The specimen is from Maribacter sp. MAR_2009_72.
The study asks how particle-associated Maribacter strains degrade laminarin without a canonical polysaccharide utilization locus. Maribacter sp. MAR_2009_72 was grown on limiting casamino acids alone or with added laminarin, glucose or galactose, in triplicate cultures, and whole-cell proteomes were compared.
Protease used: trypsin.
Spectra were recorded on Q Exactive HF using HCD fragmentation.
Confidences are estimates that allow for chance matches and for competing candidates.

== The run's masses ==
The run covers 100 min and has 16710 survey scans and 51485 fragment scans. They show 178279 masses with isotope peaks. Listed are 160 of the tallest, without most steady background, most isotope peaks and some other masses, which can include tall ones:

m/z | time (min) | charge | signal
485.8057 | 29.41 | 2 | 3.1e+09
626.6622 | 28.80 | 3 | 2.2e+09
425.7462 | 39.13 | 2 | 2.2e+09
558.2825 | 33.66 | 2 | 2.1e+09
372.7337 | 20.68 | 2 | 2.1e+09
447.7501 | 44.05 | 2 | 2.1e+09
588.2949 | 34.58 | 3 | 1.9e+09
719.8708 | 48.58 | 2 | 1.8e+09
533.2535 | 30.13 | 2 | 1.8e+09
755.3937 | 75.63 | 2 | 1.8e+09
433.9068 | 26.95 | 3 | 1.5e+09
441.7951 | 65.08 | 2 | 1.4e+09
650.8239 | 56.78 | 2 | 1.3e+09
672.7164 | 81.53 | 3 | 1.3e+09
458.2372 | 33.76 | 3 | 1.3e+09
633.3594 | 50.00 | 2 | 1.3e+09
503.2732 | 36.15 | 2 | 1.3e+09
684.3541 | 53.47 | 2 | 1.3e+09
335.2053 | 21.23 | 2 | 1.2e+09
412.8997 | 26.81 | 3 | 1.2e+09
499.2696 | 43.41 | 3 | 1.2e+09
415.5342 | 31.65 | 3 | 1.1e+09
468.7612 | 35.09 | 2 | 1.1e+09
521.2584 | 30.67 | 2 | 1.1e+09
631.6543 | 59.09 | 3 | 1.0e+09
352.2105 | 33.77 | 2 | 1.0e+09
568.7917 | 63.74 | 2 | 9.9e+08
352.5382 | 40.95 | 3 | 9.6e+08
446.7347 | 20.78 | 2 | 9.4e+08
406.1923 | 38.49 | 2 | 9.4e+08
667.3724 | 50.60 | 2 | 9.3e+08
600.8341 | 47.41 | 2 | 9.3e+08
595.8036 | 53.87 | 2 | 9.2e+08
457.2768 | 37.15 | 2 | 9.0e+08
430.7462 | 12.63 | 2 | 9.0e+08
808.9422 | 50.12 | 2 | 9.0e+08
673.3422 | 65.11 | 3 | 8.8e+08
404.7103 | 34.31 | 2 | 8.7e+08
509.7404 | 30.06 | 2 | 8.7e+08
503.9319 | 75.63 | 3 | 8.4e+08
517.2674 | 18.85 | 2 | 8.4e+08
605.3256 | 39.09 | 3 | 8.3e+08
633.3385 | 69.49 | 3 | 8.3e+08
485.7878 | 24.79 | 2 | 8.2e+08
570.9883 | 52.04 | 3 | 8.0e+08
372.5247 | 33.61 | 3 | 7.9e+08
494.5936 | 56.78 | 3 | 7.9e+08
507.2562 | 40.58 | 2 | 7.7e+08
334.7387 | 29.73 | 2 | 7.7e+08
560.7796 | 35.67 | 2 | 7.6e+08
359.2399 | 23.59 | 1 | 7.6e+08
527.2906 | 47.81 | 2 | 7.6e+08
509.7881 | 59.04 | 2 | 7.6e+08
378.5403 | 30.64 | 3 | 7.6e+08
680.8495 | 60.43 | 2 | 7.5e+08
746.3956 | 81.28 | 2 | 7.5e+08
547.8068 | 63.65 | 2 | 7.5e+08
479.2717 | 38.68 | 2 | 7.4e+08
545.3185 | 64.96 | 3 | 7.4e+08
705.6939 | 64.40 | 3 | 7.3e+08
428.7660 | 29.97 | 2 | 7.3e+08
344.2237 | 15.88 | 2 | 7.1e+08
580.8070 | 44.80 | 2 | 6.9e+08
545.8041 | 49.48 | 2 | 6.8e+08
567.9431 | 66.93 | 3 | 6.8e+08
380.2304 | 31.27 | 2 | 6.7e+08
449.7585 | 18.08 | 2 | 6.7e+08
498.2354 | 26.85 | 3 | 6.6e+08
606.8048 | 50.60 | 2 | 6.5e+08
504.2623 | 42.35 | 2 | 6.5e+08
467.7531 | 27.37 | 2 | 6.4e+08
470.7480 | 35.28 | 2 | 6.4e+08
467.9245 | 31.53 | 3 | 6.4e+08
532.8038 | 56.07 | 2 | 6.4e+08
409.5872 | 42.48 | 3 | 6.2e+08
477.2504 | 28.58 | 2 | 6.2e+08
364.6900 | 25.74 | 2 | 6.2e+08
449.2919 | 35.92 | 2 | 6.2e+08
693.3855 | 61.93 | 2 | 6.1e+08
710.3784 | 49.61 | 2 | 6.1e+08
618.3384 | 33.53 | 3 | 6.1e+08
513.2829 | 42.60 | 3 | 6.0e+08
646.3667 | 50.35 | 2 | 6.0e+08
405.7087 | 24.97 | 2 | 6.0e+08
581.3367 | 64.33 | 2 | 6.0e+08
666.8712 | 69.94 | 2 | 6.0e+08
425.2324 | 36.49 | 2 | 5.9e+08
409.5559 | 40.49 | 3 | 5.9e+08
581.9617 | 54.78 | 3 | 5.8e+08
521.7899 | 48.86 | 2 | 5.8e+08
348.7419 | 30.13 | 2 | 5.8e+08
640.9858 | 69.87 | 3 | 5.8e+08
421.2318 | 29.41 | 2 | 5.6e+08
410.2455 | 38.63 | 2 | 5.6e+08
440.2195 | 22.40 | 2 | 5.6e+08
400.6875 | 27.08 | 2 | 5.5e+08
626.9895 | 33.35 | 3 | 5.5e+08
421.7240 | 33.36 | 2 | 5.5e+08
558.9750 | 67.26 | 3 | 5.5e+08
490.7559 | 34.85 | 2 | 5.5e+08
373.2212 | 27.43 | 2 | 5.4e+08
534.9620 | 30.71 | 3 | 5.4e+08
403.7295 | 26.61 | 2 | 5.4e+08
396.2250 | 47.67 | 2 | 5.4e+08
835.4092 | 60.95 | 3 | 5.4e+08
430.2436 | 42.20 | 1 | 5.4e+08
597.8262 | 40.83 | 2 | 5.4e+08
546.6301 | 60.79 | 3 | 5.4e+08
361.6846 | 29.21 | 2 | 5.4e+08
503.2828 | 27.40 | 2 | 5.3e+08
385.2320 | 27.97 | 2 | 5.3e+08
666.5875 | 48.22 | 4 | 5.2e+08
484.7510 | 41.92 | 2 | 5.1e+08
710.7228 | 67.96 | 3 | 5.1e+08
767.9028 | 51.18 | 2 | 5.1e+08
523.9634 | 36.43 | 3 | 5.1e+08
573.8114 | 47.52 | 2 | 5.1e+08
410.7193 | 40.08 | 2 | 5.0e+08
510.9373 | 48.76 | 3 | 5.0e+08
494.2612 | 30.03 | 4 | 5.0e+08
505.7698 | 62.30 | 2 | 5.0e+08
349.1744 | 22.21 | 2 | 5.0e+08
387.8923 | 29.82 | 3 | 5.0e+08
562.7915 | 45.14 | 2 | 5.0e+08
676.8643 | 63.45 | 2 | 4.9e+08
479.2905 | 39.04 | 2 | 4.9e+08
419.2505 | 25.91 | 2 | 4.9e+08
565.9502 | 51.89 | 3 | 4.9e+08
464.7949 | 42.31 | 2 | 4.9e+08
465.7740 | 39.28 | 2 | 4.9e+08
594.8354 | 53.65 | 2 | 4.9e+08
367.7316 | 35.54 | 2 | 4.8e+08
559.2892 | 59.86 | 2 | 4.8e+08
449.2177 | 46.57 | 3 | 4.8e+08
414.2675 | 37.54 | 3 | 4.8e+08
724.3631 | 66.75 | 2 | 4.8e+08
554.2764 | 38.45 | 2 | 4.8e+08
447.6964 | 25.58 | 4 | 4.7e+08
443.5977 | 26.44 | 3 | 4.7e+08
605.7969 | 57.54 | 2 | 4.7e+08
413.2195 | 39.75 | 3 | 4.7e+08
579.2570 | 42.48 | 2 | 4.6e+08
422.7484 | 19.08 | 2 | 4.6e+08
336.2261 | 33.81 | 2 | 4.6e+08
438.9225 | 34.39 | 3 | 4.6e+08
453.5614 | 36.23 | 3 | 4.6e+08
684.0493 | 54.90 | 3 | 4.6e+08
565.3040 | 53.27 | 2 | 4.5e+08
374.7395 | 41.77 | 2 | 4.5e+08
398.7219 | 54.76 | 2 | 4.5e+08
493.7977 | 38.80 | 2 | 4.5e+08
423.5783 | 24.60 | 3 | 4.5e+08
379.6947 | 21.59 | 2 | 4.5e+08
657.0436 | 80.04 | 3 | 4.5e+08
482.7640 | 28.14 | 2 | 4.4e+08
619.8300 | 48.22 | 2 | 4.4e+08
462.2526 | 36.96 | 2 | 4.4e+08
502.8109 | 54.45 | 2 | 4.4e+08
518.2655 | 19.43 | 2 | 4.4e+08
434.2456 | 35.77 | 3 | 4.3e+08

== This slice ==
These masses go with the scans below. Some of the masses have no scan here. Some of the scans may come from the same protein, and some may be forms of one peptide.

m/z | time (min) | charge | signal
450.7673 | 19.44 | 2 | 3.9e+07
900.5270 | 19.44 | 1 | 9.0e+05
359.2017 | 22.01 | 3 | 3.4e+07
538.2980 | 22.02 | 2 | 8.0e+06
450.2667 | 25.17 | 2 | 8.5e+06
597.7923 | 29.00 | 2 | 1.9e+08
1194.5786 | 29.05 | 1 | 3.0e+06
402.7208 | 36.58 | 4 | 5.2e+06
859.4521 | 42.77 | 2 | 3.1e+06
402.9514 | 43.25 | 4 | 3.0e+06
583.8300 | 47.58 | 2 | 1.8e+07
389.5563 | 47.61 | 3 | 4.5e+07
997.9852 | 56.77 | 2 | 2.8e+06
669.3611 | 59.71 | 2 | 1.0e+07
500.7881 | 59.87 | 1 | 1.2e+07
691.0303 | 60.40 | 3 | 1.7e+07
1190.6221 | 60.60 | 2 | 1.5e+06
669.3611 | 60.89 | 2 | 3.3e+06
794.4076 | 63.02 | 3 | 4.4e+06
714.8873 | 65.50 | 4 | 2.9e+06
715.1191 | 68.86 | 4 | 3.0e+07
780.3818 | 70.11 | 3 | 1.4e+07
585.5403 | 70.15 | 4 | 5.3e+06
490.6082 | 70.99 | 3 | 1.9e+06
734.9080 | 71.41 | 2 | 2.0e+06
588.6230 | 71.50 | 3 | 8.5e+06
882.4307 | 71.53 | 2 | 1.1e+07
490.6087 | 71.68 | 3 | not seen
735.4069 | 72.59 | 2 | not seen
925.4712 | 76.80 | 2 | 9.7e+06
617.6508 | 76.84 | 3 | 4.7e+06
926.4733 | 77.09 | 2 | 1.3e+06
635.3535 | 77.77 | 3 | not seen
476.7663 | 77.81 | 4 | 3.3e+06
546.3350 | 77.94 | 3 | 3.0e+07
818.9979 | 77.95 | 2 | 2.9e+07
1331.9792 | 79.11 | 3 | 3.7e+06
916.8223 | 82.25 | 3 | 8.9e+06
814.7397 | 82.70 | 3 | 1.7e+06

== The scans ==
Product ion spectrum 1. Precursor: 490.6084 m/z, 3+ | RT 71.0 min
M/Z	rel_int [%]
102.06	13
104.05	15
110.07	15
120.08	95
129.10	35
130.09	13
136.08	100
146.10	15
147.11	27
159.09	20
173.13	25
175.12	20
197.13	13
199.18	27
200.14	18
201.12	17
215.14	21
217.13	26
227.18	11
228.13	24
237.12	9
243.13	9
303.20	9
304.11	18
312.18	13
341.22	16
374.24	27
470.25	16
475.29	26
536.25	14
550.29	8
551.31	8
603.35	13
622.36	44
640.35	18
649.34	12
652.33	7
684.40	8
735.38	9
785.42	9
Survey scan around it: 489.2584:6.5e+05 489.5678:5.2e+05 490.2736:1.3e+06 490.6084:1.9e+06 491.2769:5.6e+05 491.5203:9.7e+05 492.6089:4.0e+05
Suggested sequence: LLNLETYFTAGVK isolated at M+1 (confident)
Source protein: Ribosome-binding ATPase YchF (ychF, A0A223VAU1, Maribacter cobaltidurans)
Marked peaks: imm. E = 102.06, imm. F = 120.08, y1-H2O = 129.10, y1-NH3 = 130.09, imm. Y = 136.08, y1 = 147.11, a2 = 199.18, internal LN-CO = 200.14, internal LE-CO = 215.14, b2 = 227.18, internal LN = 228.13, internal LE = 243.13, y3 = 303.20, b3 = 341.22, y4 = 374.24, y5 = 475.29, y6 = 622.36, b6 = 684.40, y7 = 785.42

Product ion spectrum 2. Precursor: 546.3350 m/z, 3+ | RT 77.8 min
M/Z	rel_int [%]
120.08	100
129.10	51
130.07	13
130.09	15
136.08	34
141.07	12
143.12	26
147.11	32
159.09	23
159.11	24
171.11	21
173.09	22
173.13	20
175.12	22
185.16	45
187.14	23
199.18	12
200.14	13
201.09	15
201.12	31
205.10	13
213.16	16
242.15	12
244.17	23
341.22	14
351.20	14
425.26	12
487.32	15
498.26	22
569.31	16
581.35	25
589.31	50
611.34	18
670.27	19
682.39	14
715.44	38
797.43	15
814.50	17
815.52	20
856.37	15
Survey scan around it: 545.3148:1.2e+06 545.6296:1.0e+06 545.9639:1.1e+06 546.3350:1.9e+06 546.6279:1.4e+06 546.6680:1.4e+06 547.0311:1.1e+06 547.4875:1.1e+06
Suggested sequence: VLPATVEIVDIAGLVK (fairly confident)
Source protein: Ribosome-binding ATPase YchF (ychF, A0A223VAU1, Maribacter cobaltidurans)
Marked peaks: y1-H2O = 129.10, y1-NH3 = 130.09, y1 = 147.11, a2 = 185.16, b2 = 213.16, internal IAG = 242.15, y5²⁺ = 244.17, internal AGLV = 341.22, y5 = 487.32, internal PATVE = 498.26, internal PATVEI = 611.34, y7 = 715.44, y8 = 814.50

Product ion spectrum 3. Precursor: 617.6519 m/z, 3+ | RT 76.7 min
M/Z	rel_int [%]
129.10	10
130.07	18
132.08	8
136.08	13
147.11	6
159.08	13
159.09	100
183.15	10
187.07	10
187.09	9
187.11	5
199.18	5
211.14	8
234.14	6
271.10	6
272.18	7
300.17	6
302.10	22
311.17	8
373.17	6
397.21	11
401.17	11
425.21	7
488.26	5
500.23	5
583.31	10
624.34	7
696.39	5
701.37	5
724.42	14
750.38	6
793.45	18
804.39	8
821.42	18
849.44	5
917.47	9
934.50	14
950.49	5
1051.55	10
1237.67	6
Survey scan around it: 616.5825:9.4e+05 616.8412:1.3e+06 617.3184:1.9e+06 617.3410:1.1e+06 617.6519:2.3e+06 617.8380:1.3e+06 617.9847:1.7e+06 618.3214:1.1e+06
Suggested sequence: DADVVLWSGNPLSVYSK isolated at M+1 (confident)
Marked peaks: y1-H2O = 129.10, imm. Y = 136.08, y1 = 147.11, a2 = 159.08, imm. W = 159.09, internal PL-CO = 183.15, b2 = 187.07, internal SV = 187.11, internal PL = 211.14, y2 = 234.14, internal LW-CO = 272.18, internal LW = 300.17, b3 = 302.10, a4 = 373.17, y3 = 397.21, b4 = 401.17, b5 = 500.23, y5 = 583.31, y6 = 696.39, y7 = 793.45, y10 = 1051.55

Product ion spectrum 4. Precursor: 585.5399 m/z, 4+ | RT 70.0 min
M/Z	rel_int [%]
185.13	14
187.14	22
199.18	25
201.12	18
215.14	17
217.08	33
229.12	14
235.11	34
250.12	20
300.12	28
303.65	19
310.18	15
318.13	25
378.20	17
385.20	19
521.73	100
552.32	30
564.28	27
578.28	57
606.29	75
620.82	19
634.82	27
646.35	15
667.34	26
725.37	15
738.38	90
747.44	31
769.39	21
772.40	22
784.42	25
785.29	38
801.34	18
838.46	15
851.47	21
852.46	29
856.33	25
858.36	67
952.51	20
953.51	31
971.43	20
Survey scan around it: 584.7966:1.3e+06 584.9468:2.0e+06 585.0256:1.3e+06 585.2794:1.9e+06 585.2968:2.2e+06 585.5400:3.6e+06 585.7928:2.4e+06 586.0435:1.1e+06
Suggested sequence: DFNKDGHLDILVLGNDDFYK isolated at M+1 (fairly confident)
Marked peaks: a2 = 235.11, y2 = 310.18, b9²⁺ = 521.73, b10²⁺ = 578.28, b11²⁺ = 634.82, y6 = 801.34, y7 = 858.36, y8 = 971.43

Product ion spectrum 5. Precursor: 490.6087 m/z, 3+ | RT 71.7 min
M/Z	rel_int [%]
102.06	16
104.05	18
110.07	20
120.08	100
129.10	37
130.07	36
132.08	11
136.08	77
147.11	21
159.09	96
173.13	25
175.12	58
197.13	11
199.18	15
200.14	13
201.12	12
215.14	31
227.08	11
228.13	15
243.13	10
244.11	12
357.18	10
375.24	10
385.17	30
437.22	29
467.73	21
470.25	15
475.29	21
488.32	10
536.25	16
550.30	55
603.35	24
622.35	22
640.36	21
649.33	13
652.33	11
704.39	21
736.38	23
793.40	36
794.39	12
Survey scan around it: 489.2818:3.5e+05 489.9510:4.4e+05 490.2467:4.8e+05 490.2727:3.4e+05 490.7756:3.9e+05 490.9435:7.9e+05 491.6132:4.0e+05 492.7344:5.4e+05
Suggested sequence: LLNLETYFTAGVK isolated at M+1 (leaning)
Source protein: Ribosome-binding ATPase YchF (ychF, A0A223VAU1, Maribacter cobaltidurans), if the peptide is right
Marked peaks: imm. E = 102.06, imm. F = 120.08, y1-H2O = 129.10, imm. Y = 136.08, y1 = 147.11, a2 = 199.18, internal AGV = 228.13, internal NLE = 357.18, y5 = 475.29, y6 = 622.35

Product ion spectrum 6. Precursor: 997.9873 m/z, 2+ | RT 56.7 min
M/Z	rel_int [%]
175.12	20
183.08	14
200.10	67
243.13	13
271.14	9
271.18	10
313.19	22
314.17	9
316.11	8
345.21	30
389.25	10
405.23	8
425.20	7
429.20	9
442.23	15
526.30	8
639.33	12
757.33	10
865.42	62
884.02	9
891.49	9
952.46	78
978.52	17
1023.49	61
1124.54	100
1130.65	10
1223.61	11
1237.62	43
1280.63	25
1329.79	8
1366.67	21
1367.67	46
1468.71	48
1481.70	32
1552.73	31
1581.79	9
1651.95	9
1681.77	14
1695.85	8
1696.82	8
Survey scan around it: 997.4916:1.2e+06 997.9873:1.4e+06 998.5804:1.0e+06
Suggested sequence: AQLEADELTASPEYAMVR isolated at M+1 (confident)
Marked peaks: y1 = 175.12, b2-NH3 = 183.08, b2 = 200.10, internal LE = 243.13, b3 = 313.19, internal LEA = 314.17, internal EAD = 316.11, y3 = 405.23, b4-NH3 = 425.20, internal LEAD = 429.20, b4 = 442.23, y5 = 639.33, b7 = 757.33, y7 = 865.42, y8 = 952.46, y9 = 1023.49, y10 = 1124.54, y11 = 1237.62, y12 = 1366.67, y12 isotope = 1367.67, y13 = 1481.70, y14 = 1552.73, y15 = 1681.77

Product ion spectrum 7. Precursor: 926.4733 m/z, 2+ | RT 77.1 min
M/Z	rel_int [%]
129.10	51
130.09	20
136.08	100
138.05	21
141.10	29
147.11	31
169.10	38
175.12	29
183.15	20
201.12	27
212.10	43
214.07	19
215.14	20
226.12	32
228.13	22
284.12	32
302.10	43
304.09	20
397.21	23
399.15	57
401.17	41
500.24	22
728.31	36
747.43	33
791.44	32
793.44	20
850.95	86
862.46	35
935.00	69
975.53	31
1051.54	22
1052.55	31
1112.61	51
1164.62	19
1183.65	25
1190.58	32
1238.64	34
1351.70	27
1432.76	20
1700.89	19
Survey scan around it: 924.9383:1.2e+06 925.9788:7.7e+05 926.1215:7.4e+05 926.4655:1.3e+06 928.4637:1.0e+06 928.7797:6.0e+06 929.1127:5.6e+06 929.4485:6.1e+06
Suggested sequence: DADVVLWSGNPLSVYSK isolated at M+2 (fairly confident)
Marked peaks: y1-H2O = 129.10, y1-NH3 = 130.09, imm. Y = 136.08, y1 = 147.11, b3 = 302.10, y3 = 397.21, b4 = 401.17, b5 = 500.24, y7 = 793.44, y10 = 1051.54, y10 isotope = 1052.55, y13-NH3 = 1432.76

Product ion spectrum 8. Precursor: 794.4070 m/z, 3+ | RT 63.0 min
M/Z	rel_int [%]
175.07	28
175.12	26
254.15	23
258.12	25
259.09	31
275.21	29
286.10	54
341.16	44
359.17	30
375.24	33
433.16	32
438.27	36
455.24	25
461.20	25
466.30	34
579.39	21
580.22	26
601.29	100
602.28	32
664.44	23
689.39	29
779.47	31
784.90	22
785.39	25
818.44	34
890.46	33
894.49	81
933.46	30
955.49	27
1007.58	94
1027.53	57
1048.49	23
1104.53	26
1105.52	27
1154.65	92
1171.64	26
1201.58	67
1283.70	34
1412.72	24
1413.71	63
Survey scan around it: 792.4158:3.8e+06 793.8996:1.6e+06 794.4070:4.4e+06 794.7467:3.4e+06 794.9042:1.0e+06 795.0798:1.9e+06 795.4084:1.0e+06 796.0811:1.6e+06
Suggested sequence: AWTIPVGATAPQ(deam)AAGVIHTDFEK (doubtful)
Source protein: Ribosome-binding ATPase YchF (ychF, A0A223VAU1, Maribacter cobaltidurans), if the peptide is right
Marked peaks: b2 = 258.12, b3-H2O = 341.16, b3 = 359.17, y15-NH3²⁺ = 784.90, y15-NH3²⁺ isotope = 785.39, y19²⁺ = 955.49, y9-H2O = 1027.53, y13 = 1413.71

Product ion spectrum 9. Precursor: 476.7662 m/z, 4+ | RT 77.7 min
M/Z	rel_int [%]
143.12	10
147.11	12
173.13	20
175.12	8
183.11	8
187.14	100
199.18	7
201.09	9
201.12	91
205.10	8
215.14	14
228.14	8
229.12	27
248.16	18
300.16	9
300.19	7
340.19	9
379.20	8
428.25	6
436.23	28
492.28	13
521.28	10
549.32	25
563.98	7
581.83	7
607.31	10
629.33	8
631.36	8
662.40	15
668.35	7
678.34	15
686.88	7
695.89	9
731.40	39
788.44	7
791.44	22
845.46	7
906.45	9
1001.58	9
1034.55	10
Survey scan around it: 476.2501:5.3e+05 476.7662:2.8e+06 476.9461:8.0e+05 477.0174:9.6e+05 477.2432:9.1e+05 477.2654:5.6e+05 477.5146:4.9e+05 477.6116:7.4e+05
Suggested sequence: TLDLAEVKKDIADLMTK (confident)
Marked peaks: y1 = 147.11, a2 = 187.14, internal AE = 201.09, b2 = 215.14, internal LD = 229.12, y2 = 248.16, internal DLA = 300.16, y3 = 379.20, y4 = 492.28, y15³⁺ = 563.98, y10²⁺ = 581.83, y5 = 607.31, y11²⁺ = 631.36, y6 = 678.34, y12-H2O²⁺ = 686.88, y12²⁺ = 695.89, y13²⁺ = 731.40, y7 = 791.44, y15²⁺ = 845.46, y8 = 906.45, y9 = 1034.55
Probably mixed in: SLVQPLEIIFNR (3+, m/z 476.95): y1 = 175.12, b2 = 201.12, b3 = 300.19, b4 = 428.25, y3 = 436.23, y4 = 549.32, y5 = 662.40, y8 = 1001.58

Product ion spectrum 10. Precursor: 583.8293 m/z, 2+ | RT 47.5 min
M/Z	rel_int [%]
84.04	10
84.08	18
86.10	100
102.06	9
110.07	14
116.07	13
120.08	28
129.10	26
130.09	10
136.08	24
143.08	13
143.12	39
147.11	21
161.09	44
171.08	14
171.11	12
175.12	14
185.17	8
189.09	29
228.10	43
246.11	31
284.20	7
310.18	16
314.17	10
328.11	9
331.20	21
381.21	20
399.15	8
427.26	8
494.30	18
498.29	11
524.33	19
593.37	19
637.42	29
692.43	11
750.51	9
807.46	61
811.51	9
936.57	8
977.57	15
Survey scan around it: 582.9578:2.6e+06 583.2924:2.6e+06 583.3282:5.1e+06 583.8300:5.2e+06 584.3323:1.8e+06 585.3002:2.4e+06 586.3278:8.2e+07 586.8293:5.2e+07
Suggested sequence: ETDAILHVLR (fairly confident)
Source protein: Ribosome-binding ATPase YchF (ychF, A0A223VAU1, Maribacter cobaltidurans)
Marked peaks: imm. E-H2O = 84.04, imm. L/I = 86.10, a1 = 102.06, imm. H = 110.07, y1 = 175.12, b3-H2O = 328.11, b4-H2O = 399.15, y4 = 524.33, y5 = 637.42, y8 = 936.57
Probably mixed in: TSGIDVVLAYK (2+, m/z 583.33): y1 = 147.11, b2 = 189.09, b3 = 246.11, y2 = 310.18, y3 = 381.21, y4 = 494.30, y5 = 593.37, y6 = 692.43, y7 = 807.46, y9 = 977.57

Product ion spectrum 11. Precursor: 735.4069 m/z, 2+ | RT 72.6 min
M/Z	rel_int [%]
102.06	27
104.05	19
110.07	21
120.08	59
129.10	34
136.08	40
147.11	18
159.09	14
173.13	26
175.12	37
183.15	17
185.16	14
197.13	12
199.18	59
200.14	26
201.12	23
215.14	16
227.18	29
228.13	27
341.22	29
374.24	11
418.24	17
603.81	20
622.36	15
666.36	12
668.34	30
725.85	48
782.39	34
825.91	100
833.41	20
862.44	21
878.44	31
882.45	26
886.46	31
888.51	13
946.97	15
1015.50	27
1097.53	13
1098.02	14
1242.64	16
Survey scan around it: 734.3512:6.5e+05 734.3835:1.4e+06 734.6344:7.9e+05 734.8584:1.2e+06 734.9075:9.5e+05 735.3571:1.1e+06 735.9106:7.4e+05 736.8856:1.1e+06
Suggested sequence: LLNLETYFTAGVK isolated at M+1 (confident)
Source protein: Ribosome-binding ATPase YchF (ychF, A0A223VAU1, Maribacter cobaltidurans)
Marked peaks: imm. E = 102.06, imm. F = 120.08, y1-H2O = 129.10, imm. Y = 136.08, y1 = 147.11, a2 = 199.18, b2 = 227.18, internal AGV = 228.13, b3 = 341.22, y4 = 374.24, y6 = 622.36, y8 = 886.46, y9 = 1015.50, y11 = 1242.64

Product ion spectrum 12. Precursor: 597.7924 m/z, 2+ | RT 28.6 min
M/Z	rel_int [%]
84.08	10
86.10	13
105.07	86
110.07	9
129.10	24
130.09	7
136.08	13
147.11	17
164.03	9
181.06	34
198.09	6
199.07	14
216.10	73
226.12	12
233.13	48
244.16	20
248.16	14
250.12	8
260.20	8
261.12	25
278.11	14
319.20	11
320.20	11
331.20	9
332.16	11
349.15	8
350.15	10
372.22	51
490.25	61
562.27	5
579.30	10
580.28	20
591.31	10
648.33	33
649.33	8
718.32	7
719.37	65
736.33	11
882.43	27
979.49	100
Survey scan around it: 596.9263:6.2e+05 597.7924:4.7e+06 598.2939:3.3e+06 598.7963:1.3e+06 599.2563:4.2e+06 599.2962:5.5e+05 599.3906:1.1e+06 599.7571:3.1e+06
Suggested sequence: SQPYAGPYSPK (confident)
Marked peaks: imm. K-NH3 = 84.08, y1-H2O = 129.10, y1-NH3 = 130.09, imm. Y = 136.08, y1 = 147.11, b2-H2O = 198.09, b2-NH3 = 199.07, b2 = 216.10, internal QP = 226.12, internal PY-CO = 233.13, y2 = 244.16, internal PY = 261.12, y3 = 331.20, internal PYA = 332.16, y9²⁺ = 490.25, y5 = 591.31, y6 = 648.33, y7 = 719.37, y8 = 882.43, y9 = 979.49

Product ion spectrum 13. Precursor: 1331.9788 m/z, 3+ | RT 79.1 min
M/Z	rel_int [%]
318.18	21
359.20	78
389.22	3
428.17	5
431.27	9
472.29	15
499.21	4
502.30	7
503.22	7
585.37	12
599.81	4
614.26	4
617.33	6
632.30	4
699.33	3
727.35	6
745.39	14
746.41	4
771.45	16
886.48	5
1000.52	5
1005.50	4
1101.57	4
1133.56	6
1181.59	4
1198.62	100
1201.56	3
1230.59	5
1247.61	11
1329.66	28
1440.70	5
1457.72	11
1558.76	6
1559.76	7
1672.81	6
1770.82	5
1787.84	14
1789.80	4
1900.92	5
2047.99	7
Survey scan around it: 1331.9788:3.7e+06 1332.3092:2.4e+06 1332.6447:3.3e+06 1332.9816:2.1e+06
Suggested sequence: AFVIADQPYQNPNTGETVFIDNTQMPTNDWLISPR isolated at M+1 (fairly confident) or AFVIADQPYQNPN(deam)TGETVFIDNTQMPTNDWLISPR (doubtful)
Marked peaks (first sequence): b3 = 318.18, y3 = 359.20, b4 = 431.27, y4 = 472.29, internal PNTGE = 499.21, b5 = 502.30, internal PYQN = 503.22, y5 = 585.37, y10²⁺ = 599.81, internal PTNDW = 614.26, b6 = 617.33, b7 = 745.39, y6 = 771.45, y7 = 886.48, y8 = 1000.52, b9 = 1005.50, y9 = 1101.57, b10 = 1133.56, y10-NH3 = 1181.59, y10 = 1198.62, b11-NH3 = 1230.59, b11 = 1247.61, y11 = 1329.66, b13-H2O = 1440.70, y12 = 1457.72, y13 = 1558.76, b14 = 1559.76, y14 = 1672.81, y15-NH3 = 1770.82, y15 = 1787.84, y16 = 1900.92, y17 = 2047.99

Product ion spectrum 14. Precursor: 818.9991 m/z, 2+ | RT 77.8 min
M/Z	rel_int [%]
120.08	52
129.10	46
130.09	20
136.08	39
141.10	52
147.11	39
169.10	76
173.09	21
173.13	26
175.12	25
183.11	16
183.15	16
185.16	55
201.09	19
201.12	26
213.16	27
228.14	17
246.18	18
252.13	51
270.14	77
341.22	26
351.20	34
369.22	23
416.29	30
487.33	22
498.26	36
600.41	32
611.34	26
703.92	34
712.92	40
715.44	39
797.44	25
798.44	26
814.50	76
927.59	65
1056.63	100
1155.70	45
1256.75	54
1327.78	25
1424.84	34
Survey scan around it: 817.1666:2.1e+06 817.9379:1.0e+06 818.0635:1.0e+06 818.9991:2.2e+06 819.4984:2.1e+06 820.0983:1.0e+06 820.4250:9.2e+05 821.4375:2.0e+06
The same neutral mass as scan 2, at another charge and at about the same time. Recurring here: that scan's b2, y1, y5, y7 and y8.
Suggested sequence: VLPATVEIVDIAGLVK (confident)
Source protein: Ribosome-binding ATPase YchF (ychF, A0A223VAU1, Maribacter cobaltidurans)
Marked peaks: y1-H2O = 129.10, y1-NH3 = 130.09, internal PA-CO = 141.10, y1 = 147.11, internal PA = 169.10, internal AT = 173.09, internal TV-CO = 173.13, internal TV-H2O = 183.11, a2 = 185.16, internal TV = 201.12, b2 = 213.16, y2 = 246.18, internal PAT-H2O = 252.13, internal PAT = 270.14, internal AGLV = 341.22, internal PATV = 369.22, y4 = 416.29, y5 = 487.33, internal PATVE = 498.26, y6 = 600.41, internal PATVEI = 611.34, y14-H2O²⁺ = 703.92, y14²⁺ = 712.92, y7 = 715.44, y8 = 814.50, y9 = 927.59, y10 = 1056.63, y11 = 1155.70, y12 = 1256.75, y13 = 1327.78, y14 = 1424.84

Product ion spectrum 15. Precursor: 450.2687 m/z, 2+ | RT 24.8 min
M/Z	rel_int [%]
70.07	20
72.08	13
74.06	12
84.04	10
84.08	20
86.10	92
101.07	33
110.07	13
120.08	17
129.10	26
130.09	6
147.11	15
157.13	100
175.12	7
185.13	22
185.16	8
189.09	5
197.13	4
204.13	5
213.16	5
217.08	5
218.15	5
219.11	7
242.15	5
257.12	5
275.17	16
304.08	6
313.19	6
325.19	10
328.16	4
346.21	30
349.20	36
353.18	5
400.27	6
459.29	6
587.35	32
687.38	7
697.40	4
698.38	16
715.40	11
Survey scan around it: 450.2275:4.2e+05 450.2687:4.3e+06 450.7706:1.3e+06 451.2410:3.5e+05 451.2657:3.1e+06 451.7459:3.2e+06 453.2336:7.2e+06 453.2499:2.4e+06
Suggested sequence: unassigned

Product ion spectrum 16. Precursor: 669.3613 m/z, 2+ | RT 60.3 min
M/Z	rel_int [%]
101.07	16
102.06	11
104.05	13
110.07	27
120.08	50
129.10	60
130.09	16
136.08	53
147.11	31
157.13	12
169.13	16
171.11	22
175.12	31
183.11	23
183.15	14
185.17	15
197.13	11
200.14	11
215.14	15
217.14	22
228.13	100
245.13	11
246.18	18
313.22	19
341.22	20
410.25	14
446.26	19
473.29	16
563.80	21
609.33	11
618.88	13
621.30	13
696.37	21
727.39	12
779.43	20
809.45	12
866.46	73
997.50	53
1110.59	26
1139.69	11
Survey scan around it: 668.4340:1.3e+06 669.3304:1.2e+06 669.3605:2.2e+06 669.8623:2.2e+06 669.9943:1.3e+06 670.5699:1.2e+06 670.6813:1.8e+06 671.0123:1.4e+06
Suggested sequence: AGVLMSSFVAEVK (confident)
Marked peaks: a2 = 101.07, imm. E = 102.06, imm. M = 104.05, imm. F = 120.08, y1-H2O = 129.10, y1-NH3 = 130.09, y1 = 147.11, internal VA = 171.11, a3 = 200.14, internal LM-CO = 217.14, b3 = 228.13, internal LM = 245.13, y2 = 246.18, a4 = 313.22, b4 = 341.22, y4 = 446.26, y7 = 779.43, y8 = 866.46, y9 = 997.50, y10 = 1110.59

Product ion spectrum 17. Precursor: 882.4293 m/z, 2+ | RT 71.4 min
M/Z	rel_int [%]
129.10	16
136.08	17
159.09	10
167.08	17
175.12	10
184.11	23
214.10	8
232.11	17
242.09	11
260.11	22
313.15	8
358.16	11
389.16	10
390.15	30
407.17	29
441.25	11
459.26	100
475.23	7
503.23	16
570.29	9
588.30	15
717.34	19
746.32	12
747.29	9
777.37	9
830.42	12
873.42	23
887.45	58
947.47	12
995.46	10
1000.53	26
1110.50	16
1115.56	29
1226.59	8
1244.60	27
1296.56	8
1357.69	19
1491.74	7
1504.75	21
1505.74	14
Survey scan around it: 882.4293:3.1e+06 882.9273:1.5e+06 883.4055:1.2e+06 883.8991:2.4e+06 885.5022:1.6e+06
Suggested sequence: QMFLEDLGLEEPGSAK (confident)
Source protein: Ribosome-binding ATPase YchF (ychF, A0A223VAU1, Maribacter cobaltidurans)
Marked peaks: y1-H2O = 129.10, a2 = 232.11, b2-H2O = 242.09, b2 = 260.11, internal PGSA = 313.15, internal LED = 358.16, b3-H2O = 389.16, b3-NH3 = 390.15, b3 = 407.17, y5-H2O = 441.25, y5 = 459.26, b4-NH3 = 503.23, y6-H2O = 570.29, y6 = 588.30, y7 = 717.34, b6-H2O = 746.32, y8 = 830.42, prec-H2O²⁺ = 873.42, y9 = 887.45, y10 = 1000.53, y11 = 1115.56, y12-H2O = 1226.59, y12 = 1244.60, y13 = 1357.69, y14 = 1504.75

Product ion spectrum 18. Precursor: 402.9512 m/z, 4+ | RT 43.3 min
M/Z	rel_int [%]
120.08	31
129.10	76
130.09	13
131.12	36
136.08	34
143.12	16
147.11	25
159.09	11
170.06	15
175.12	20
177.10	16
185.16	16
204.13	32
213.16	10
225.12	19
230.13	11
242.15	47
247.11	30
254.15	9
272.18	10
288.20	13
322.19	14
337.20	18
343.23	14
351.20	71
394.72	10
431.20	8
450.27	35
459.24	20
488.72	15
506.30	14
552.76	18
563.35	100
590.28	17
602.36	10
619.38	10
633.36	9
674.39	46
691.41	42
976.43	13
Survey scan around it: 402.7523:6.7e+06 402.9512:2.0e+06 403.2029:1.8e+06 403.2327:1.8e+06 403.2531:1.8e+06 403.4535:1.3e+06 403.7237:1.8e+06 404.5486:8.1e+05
Suggested sequence: EYIVKDGDVMHFR (confident)
Source protein: Ribosome-binding ATPase YchF (ychF, A0A223VAU1, Maribacter cobaltidurans)
Marked peaks: imm. F = 120.08, imm. Y = 136.08, y1 = 175.12, y3²⁺ = 230.13, y2 = 322.19, y7²⁺ = 431.20, y3 = 459.24, y8²⁺ = 488.72, y9²⁺ = 552.76, y4 = 590.28, b5 = 633.36, y8 = 976.43

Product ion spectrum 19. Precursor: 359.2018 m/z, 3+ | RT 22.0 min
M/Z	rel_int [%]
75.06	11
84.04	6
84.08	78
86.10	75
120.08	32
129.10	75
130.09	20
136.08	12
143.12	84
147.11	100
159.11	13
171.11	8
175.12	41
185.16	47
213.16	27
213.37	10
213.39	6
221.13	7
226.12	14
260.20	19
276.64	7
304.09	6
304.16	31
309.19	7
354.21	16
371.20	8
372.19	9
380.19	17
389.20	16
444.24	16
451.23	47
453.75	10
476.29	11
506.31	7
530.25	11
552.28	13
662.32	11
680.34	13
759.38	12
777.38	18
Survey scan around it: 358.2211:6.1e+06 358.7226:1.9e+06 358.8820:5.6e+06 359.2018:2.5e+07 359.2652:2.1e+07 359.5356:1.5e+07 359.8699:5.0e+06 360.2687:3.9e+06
Suggested sequence: GIKPGATFER (confident)
Marked peaks: imm. E-H2O = 84.04, imm. K-NH3 = 84.08, imm. L/I = 86.10, imm. F = 120.08, a2 = 143.12, b2 = 171.11, y1 = 175.12, y3²⁺ = 226.12, y4²⁺ = 276.64, y2 = 304.16, internal KPGA = 354.21, y7-H2O²⁺ = 380.19, y7²⁺ = 389.20, y8-H2O²⁺ = 444.24, y3 = 451.23, b6-H2O = 506.31, y4 = 552.28, y6-H2O = 662.32, y6 = 680.34, y7-H2O = 759.38, y7 = 777.38

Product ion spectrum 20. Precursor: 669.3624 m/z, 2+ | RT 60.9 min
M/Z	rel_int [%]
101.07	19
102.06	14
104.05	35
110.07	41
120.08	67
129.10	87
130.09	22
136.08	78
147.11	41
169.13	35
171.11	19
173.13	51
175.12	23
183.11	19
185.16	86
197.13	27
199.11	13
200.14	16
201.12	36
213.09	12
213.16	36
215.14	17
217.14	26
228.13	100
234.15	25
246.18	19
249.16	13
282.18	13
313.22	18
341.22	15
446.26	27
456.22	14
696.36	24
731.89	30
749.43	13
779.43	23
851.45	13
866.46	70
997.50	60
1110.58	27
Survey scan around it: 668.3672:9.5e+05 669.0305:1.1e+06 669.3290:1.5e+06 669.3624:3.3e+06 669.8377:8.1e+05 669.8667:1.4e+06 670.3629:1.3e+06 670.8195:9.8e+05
The same precursor as scan 16. The peaks in common include that scan's b4, y1, y2, y4, y7, y8, y9 and y10.
Suggested sequence: AGVLMSSFVAEVK (confident)
Marked peaks: a2 = 101.07, imm. E = 102.06, imm. M = 104.05, imm. F = 120.08, y1-H2O = 129.10, y1-NH3 = 130.09, y1 = 147.11, internal VA = 171.11, internal VL-CO = 185.16, a3 = 200.14, internal VL = 213.16, b3 = 228.13, y2 = 246.18, a4 = 313.22, b4 = 341.22, y4 = 446.26, y7 = 779.43, y8 = 866.46, y9 = 997.50, y10 = 1110.58

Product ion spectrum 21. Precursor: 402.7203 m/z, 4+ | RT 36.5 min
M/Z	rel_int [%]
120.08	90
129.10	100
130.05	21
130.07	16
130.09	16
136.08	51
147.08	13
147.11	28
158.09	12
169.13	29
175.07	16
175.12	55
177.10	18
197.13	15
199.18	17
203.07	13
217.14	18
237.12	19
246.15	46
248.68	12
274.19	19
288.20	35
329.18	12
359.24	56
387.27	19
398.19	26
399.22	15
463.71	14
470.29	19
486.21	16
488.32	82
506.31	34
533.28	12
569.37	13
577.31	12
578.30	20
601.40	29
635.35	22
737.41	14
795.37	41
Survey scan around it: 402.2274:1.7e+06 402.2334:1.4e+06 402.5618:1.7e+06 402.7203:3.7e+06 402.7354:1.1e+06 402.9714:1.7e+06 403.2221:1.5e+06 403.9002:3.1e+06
Suggested sequence: VKEIVLMGGYHAYK (fairly confident)
Marked peaks: y1-H2O = 129.10, y1-NH3 = 130.09, imm. Y = 136.08, y2-NH3²⁺ = 147.08, y1 = 147.11, y7²⁺ = 398.19, y8²⁺ = 463.71, b4 = 470.29, b5 = 569.37, y7 = 795.37
Probably mixed in: AKELQEFIAR (3+, m/z 402.23): y1 = 175.12, y2 = 246.15, b3 = 329.18, y3 = 359.24, y4 = 506.31, y5 = 635.35

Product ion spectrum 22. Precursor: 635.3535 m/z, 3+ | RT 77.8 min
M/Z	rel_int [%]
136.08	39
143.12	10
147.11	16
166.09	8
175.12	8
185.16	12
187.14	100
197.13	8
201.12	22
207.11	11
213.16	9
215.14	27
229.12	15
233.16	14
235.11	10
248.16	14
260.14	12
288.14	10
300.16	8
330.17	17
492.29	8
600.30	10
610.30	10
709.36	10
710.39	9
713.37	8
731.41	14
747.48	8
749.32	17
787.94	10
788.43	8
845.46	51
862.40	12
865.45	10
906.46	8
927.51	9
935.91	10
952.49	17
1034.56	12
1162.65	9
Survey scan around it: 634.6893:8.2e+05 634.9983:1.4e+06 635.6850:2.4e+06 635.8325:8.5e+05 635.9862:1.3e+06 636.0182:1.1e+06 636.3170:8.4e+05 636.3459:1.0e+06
Same neutral mass as scan 9, in a different charge state and at about the same time. Shared peaks include that scan's b2, y1, y2, y4, y8, y9, y13²⁺ and y15²⁺.
Suggested sequence: TLDLAEVKKDIADLMTK (confident)
Marked peaks: y1 = 147.11, a2 = 187.14, b2-H2O = 197.13, internal LD-CO = 201.12, b2 = 215.14, internal LD = 229.12, y2 = 248.16, b3 = 330.17, y4 = 492.29, y13²⁺ = 731.41, y14²⁺ = 787.94, y15²⁺ = 845.46, y8 = 906.46, y9 = 1034.56, y10 = 1162.65

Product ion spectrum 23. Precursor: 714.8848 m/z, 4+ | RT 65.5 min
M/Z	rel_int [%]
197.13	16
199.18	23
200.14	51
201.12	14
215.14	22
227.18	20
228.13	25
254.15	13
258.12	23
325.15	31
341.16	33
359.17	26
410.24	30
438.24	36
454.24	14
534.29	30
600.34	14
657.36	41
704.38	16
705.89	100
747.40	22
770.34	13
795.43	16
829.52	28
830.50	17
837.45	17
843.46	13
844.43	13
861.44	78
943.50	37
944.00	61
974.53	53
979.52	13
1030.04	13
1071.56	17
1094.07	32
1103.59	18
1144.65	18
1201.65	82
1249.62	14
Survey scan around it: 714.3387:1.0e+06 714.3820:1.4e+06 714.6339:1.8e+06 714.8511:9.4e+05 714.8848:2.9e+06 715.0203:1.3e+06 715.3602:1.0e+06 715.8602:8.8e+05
Suggested sequence: AWTIPVGATAPQAAGVIHTDFEKGFIR isolated at M+3 (tentative)
Source protein: Ribosome-binding ATPase YchF (ychF, A0A223VAU1, Maribacter cobaltidurans), if the peptide is right
Marked peaks: b2 = 258.12, b3-H2O = 341.16, b3 = 359.17, b4-H2O = 454.24, y14²⁺ = 795.43, y17²⁺ = 943.50, y17²⁺ isotope = 944.00, b20²⁺ = 979.52, y10 = 1249.62

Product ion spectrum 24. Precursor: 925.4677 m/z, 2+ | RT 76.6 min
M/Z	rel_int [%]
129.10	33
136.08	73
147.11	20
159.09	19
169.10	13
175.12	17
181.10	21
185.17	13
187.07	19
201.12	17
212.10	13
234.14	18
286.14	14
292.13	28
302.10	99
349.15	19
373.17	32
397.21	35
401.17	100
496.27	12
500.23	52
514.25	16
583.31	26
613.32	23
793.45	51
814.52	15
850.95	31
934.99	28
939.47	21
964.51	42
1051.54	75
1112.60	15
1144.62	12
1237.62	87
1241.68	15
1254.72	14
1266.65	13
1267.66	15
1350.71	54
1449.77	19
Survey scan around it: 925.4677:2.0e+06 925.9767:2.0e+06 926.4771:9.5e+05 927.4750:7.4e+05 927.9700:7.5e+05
Suggested sequence: DADVVLWSGNPLSVYSK (confident)
Marked peaks: y1-H2O = 129.10, imm. Y = 136.08, y1 = 147.11, imm. W = 159.09, b2 = 187.07, internal LS = 201.12, internal NP = 212.10, y2 = 234.14, internal ADV = 286.14, b3 = 302.10, a4 = 373.17, y3 = 397.21, b4 = 401.17, y4 = 496.27, b5 = 500.23, y5 = 583.31, b6 = 613.32, y7 = 793.45, y9 = 964.51, y10 = 1051.54, y11 = 1237.62, y12 = 1350.71, y13 = 1449.77

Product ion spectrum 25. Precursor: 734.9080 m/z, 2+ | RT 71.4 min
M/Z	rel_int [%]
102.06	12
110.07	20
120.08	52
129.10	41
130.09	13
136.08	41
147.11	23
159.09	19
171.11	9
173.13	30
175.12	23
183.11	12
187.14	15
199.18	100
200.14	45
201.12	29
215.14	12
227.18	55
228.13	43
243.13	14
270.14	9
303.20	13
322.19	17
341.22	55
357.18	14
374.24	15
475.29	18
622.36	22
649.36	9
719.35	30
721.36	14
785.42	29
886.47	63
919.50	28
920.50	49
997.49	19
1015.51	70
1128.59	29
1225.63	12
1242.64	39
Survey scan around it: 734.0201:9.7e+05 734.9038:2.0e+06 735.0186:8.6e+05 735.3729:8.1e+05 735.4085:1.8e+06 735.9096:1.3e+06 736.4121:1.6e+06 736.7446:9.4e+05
Suggested sequence: LLNLETYFTAGVK (confident)
Source protein: Ribosome-binding ATPase YchF (ychF, A0A223VAU1, Maribacter cobaltidurans)
Marked peaks: imm. E = 102.06, imm. F = 120.08, y1-H2O = 129.10, y1-NH3 = 130.09, imm. Y = 136.08, y1 = 147.11, a2 = 199.18, internal LN-CO = 200.14, internal LE-CO = 215.14, b2 = 227.18, internal LN = 228.13, internal LE = 243.13, y3 = 303.20, b3 = 341.22, internal NLE = 357.18, y4 = 374.24, y5 = 475.29, y6 = 622.36, y7 = 785.42, y8 = 886.47, y9-H2O = 997.49, y9 = 1015.51, y10 = 1128.59, y11 = 1242.64

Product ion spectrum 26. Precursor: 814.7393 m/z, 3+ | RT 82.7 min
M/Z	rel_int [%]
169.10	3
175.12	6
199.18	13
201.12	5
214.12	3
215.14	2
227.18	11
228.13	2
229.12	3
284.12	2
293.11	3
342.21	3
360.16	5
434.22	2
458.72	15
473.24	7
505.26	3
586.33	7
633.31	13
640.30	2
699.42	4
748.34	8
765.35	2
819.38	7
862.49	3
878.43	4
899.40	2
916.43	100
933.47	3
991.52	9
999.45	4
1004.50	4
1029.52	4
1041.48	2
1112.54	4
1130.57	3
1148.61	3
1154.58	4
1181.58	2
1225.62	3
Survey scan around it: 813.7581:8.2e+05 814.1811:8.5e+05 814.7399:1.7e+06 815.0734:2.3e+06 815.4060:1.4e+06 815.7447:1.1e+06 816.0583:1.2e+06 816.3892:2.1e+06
Suggested sequence: LLMDIIYEYASTIPADQAMQR (confident)
Marked peaks: internal PA = 169.10, y1 = 175.12, a2 = 199.18, internal DI-CO = 201.12, internal TI = 215.14, b2 = 227.18, internal DI = 229.12, internal PAD = 284.12, internal YE = 293.11, internal DII = 342.21, internal LMD = 360.16, y3 = 434.22, y8²⁺ = 458.72, b4 = 473.24, y4 = 505.26, b5 = 586.33, y5 = 633.31, b6 = 699.42, y6 = 748.34, y7 = 819.38, b7 = 862.49, y8-NH3 = 899.40, y8 = 916.43, b8 = 991.52, y9 = 1029.52, y10 = 1130.57, b9 = 1154.58, b10 = 1225.62

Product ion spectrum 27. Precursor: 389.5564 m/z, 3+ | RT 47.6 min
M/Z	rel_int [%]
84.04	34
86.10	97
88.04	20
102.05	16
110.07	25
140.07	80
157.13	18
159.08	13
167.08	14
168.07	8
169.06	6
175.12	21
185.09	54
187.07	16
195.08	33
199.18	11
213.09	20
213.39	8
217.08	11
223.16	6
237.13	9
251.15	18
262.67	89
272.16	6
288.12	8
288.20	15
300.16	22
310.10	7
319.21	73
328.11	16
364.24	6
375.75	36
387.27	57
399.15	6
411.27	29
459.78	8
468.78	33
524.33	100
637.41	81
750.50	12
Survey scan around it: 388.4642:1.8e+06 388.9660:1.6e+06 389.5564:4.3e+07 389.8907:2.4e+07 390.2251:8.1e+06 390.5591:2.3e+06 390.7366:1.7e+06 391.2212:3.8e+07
Same neutral mass as scan 10, at another charge and at about the same time. Recurring here: scan 10's y1, y4 and y5.
Suggested sequence: ETDAILHVLR (confident)
Source protein: Ribosome-binding ATPase YchF (ychF, A0A223VAU1, Maribacter cobaltidurans)
Marked peaks: imm. E-H2O = 84.04, imm. L/I = 86.10, imm. D = 88.04, a1 = 102.05, imm. H = 110.07, internal DA-CO = 159.08, y1 = 175.12, internal DA = 187.07, b2-H2O = 213.09, internal TD = 217.08, internal LH-CO = 223.16, internal HV = 237.13, internal LH = 251.15, y4²⁺ = 262.67, internal TDA = 288.12, y2 = 288.20, internal DAI = 300.16, y5²⁺ = 319.21, b3-H2O = 328.11, internal ILH = 364.24, y6²⁺ = 375.75, y3 = 387.27, b4-H2O = 399.15, y7²⁺ = 411.27, y8-H2O²⁺ = 459.78, y8²⁺ = 468.78, y4 = 524.33, y5 = 637.41, y6 = 750.50

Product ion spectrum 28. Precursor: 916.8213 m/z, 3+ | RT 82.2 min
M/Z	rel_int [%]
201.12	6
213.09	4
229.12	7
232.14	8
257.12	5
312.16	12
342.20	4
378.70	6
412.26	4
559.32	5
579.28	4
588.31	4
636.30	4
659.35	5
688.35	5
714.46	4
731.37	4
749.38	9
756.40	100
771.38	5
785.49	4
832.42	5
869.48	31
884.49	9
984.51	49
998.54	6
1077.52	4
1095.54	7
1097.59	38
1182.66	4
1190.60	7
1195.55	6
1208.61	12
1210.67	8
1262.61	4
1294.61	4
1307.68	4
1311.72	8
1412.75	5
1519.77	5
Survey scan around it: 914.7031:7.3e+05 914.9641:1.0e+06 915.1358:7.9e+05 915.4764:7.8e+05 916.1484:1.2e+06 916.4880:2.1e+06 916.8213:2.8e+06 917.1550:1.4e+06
Suggested sequence: LSSYQGLTSTGIVETLLDLPANLEGR isolated at M+1 (confident)
Marked peaks: b2 = 201.12, internal VE = 229.12, y2 = 232.14, internal IVE = 342.20, y7²⁺ = 378.70, b5 = 579.28, y5 = 588.31, b6 = 636.30, y6 = 659.35, b7-H2O = 731.37, b7 = 749.38, y7 = 756.40, b8-H2O = 832.42, y8 = 869.48, y9 = 984.51, b11-H2O = 1077.52, b11 = 1095.54, y10 = 1097.59, b12-H2O = 1190.60, b12 = 1208.61, y11 = 1210.67, b13 = 1307.68, y12 = 1311.72, b15-H2O = 1519.77

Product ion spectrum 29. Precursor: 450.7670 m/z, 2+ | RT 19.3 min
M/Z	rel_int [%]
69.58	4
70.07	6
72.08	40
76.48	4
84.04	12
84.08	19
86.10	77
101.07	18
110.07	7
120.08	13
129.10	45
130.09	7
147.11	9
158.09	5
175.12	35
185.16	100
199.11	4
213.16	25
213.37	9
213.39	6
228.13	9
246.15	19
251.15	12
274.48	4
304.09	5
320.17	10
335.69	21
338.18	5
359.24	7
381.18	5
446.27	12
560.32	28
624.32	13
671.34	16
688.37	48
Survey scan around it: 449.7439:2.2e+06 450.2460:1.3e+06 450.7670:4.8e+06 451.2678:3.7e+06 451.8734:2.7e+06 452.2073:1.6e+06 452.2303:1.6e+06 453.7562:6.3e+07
Suggested sequence: LVQNSIAR (confident)
Source protein: Peptidase family M48 (SAMN05192540_0291, A0A1H4JET7, Maribacter dokdonensis)
Marked peaks: imm. V = 72.08, imm. Q-NH3 = 84.04, imm. L/I = 86.10, imm. Q = 101.07, y1-NH3 = 158.09, y1 = 175.12, a2 = 185.16, b2 = 213.16, internal VQ = 228.13, y2 = 246.15, y6-H2O²⁺ = 335.69, y3 = 359.24, y4 = 446.27, y5 = 560.32, y6-NH3 = 671.34, y6 = 688.37

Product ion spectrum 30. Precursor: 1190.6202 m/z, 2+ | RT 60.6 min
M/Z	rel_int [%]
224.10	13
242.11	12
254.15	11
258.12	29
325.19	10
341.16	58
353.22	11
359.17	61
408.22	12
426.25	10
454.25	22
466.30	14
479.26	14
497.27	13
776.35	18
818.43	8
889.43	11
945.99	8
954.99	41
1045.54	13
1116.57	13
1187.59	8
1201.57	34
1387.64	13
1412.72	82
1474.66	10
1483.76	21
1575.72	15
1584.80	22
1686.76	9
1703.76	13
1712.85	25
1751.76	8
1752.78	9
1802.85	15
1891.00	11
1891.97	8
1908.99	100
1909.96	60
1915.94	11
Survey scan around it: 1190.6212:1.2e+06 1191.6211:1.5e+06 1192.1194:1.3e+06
Suggested sequence: AWTIPVGATAPQAAGVIHTDFEK (confident)
Source protein: Ribosome-binding ATPase YchF (ychF, A0A223VAU1, Maribacter cobaltidurans)
Marked peaks: internal PVG = 254.15, b2 = 258.12, internal PVGA = 325.19, b3-H2O = 341.16, b3 = 359.17, b4-H2O = 454.25, internal PVGATA = 497.27, y6 = 776.35, y7 = 889.43, y19-H2O²⁺ = 945.99, y19²⁺ = 954.99, y9 = 1045.54, y10 = 1116.57, y11 = 1187.59, y13 = 1412.72, y14 = 1483.76, y15 = 1584.80, y17 = 1712.85, y19-H2O = 1891.00, y19-NH3 = 1891.97, y19 = 1908.99
Probably mixed in: LPGVVIVQTSGEPGNDESNISIR (2+, m/z 1191.12): b5 = 466.30, y7 = 818.43, y11 = 1201.57, y13 = 1387.64, y15 = 1575.72, y17 = 1802.85, y18 = 1915.94

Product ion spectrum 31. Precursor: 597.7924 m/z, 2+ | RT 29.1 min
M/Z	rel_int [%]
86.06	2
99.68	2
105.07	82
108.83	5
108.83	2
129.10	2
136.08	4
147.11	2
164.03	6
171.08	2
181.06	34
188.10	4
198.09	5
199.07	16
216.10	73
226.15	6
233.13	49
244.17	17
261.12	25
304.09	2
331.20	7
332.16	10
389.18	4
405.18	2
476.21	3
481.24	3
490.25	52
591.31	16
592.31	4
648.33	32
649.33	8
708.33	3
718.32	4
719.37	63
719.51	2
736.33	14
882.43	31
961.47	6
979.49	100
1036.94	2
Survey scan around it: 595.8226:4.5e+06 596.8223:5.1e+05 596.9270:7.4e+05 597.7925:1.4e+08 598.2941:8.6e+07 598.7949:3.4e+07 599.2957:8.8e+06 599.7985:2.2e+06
The same precursor as scan 12. Shared peaks include scan 12's y2, y3, y5, y6, y7, y8, y9 and y9²⁺.
Suggested sequence: SQPYAGPYSPK (confident)
Marked peaks: y1-H2O = 129.10, imm. Y = 136.08, y1 = 147.11, a2 = 188.10, b2-H2O = 198.09, b2-NH3 = 199.07, b2 = 216.10, y2-H2O = 226.15, internal PY-CO = 233.13, y2 = 244.17, internal PY = 261.12, y3 = 331.20, internal PYA = 332.16, internal QPY = 389.18, b4 = 476.21, y9-H2O²⁺ = 481.24, y9²⁺ = 490.25, y5 = 591.31, y6 = 648.33, y7 = 719.37, y8 = 882.43, y9-H2O = 961.47, y9 = 979.49

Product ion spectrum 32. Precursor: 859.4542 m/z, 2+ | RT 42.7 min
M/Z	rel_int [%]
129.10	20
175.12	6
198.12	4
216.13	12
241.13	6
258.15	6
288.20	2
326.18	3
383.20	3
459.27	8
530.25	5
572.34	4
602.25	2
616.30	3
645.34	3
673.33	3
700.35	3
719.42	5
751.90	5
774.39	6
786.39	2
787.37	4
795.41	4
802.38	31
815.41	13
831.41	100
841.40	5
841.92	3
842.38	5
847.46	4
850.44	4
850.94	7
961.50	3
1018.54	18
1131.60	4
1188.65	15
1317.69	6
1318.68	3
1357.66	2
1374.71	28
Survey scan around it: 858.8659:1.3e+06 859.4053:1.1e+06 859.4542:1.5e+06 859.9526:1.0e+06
Suggested sequence: GASKGEGLGNQFLGNIR (confident)
Source protein: Ribosome-binding ATPase YchF (ychF, A0A223VAU1, Maribacter cobaltidurans)
Marked peaks: y1 = 175.12, y2 = 288.20, b4-H2O = 326.18, b5-H2O = 383.20, y4 = 459.27, b6 = 530.25, y5 = 572.34, b8 = 700.35, y6 = 719.42, y14²⁺ = 751.90, y7 = 847.46, prec-H2O²⁺ = 850.44, prec-NH3²⁺ = 850.94, y8 = 961.50, y9 = 1018.54, y11 = 1188.65, y12 = 1317.69, y13 = 1374.71

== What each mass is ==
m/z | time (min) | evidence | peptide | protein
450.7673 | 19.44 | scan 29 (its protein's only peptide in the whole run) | LVQNSIAR | Peptidase family M48 (A0A1H4JET7) (rests on one peptide)
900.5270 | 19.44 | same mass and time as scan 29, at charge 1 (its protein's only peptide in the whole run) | LVQNSIAR | Peptidase family M48 (A0A1H4JET7) (rests on one peptide)
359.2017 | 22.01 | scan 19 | GIKPGATFER | -
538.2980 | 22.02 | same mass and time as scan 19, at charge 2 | GIKPGATFER | -
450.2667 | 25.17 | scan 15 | unassigned | -
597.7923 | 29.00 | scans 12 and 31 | SQPYAGPYSPK | -
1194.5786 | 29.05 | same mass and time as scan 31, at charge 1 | SQPYAGPYSPK | -
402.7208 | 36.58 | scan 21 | VKEIVLMGGYHAYK | -
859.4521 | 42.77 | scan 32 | GASKGEGLGNQFLGNIR | ychF
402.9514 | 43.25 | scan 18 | EYIVKDGDVMHFR | ychF
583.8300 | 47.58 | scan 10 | ETDAILHVLR | ychF
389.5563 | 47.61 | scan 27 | ETDAILHVLR | ychF
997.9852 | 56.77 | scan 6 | AQLEADELTASPEYAMVR isolated at M+1 | -
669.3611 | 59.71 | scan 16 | AGVLMSSFVAEVK | -
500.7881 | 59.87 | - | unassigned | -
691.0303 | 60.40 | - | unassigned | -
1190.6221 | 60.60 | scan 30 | AWTIPVGATAPQAAGVIHTDFEK | ychF
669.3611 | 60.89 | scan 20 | AGVLMSSFVAEVK | -
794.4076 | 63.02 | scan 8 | AWTIPVGATAPQ(deam)AAGVIHTDFEK (only a guess) | ychF, if the peptide is right
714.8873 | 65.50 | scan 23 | AWTIPVGATAPQAAGVIHTDFEKGFIR isolated at M+3 (uncertain) | ychF, if the peptide is right
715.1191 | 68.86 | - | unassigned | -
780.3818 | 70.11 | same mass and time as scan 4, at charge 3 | DFNKDGHLDILVLGNDDFYK isolated at M+1 | -
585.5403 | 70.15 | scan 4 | DFNKDGHLDILVLGNDDFYK isolated at M+1 | -
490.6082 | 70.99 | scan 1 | LLNLETYFTAGVK isolated at M+1 | ychF
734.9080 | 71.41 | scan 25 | LLNLETYFTAGVK | ychF
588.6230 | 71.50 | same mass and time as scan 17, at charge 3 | QMFLEDLGLEEPGSAK | ychF
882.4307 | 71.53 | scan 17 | QMFLEDLGLEEPGSAK | ychF
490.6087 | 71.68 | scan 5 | LLNLETYFTAGVK isolated at M+1 (uncertain) | ychF, if the peptide is right
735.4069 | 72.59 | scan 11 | LLNLETYFTAGVK isolated at M+1 | ychF
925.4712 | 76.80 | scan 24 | DADVVLWSGNPLSVYSK | -
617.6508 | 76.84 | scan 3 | DADVVLWSGNPLSVYSK isolated at M+1 | -
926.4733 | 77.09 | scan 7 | DADVVLWSGNPLSVYSK isolated at M+2 | -
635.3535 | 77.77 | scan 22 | TLDLAEVKKDIADLMTK | -
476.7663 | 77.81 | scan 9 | TLDLAEVKKDIADLMTK | -
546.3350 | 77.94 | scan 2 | VLPATVEIVDIAGLVK | ychF
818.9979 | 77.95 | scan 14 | VLPATVEIVDIAGLVK | ychF
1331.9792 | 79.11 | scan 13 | AFVIADQPYQNPNTGETVFIDNTQMPTNDWLISPR isolated at M+1 | -
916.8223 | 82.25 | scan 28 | LSSYQGLTSTGIVETLLDLPANLEGR isolated at M+1 | -
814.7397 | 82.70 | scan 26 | LLMDIIYEYASTIPADQAMQR | -

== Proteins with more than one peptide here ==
- Scans 1, 2, 10, 11, 14, 17, 18, 25, 27, 30 and 32: 7 peptides of Ribosome-binding ATPase YchF (ychF, A0A223VAU1, Maribacter cobaltidurans). These scans cover residues 61-103, 254-269, 277-289, 293-315 and 349-361 of its 364 residues. Scans 5, 8 and 23 may belong here too.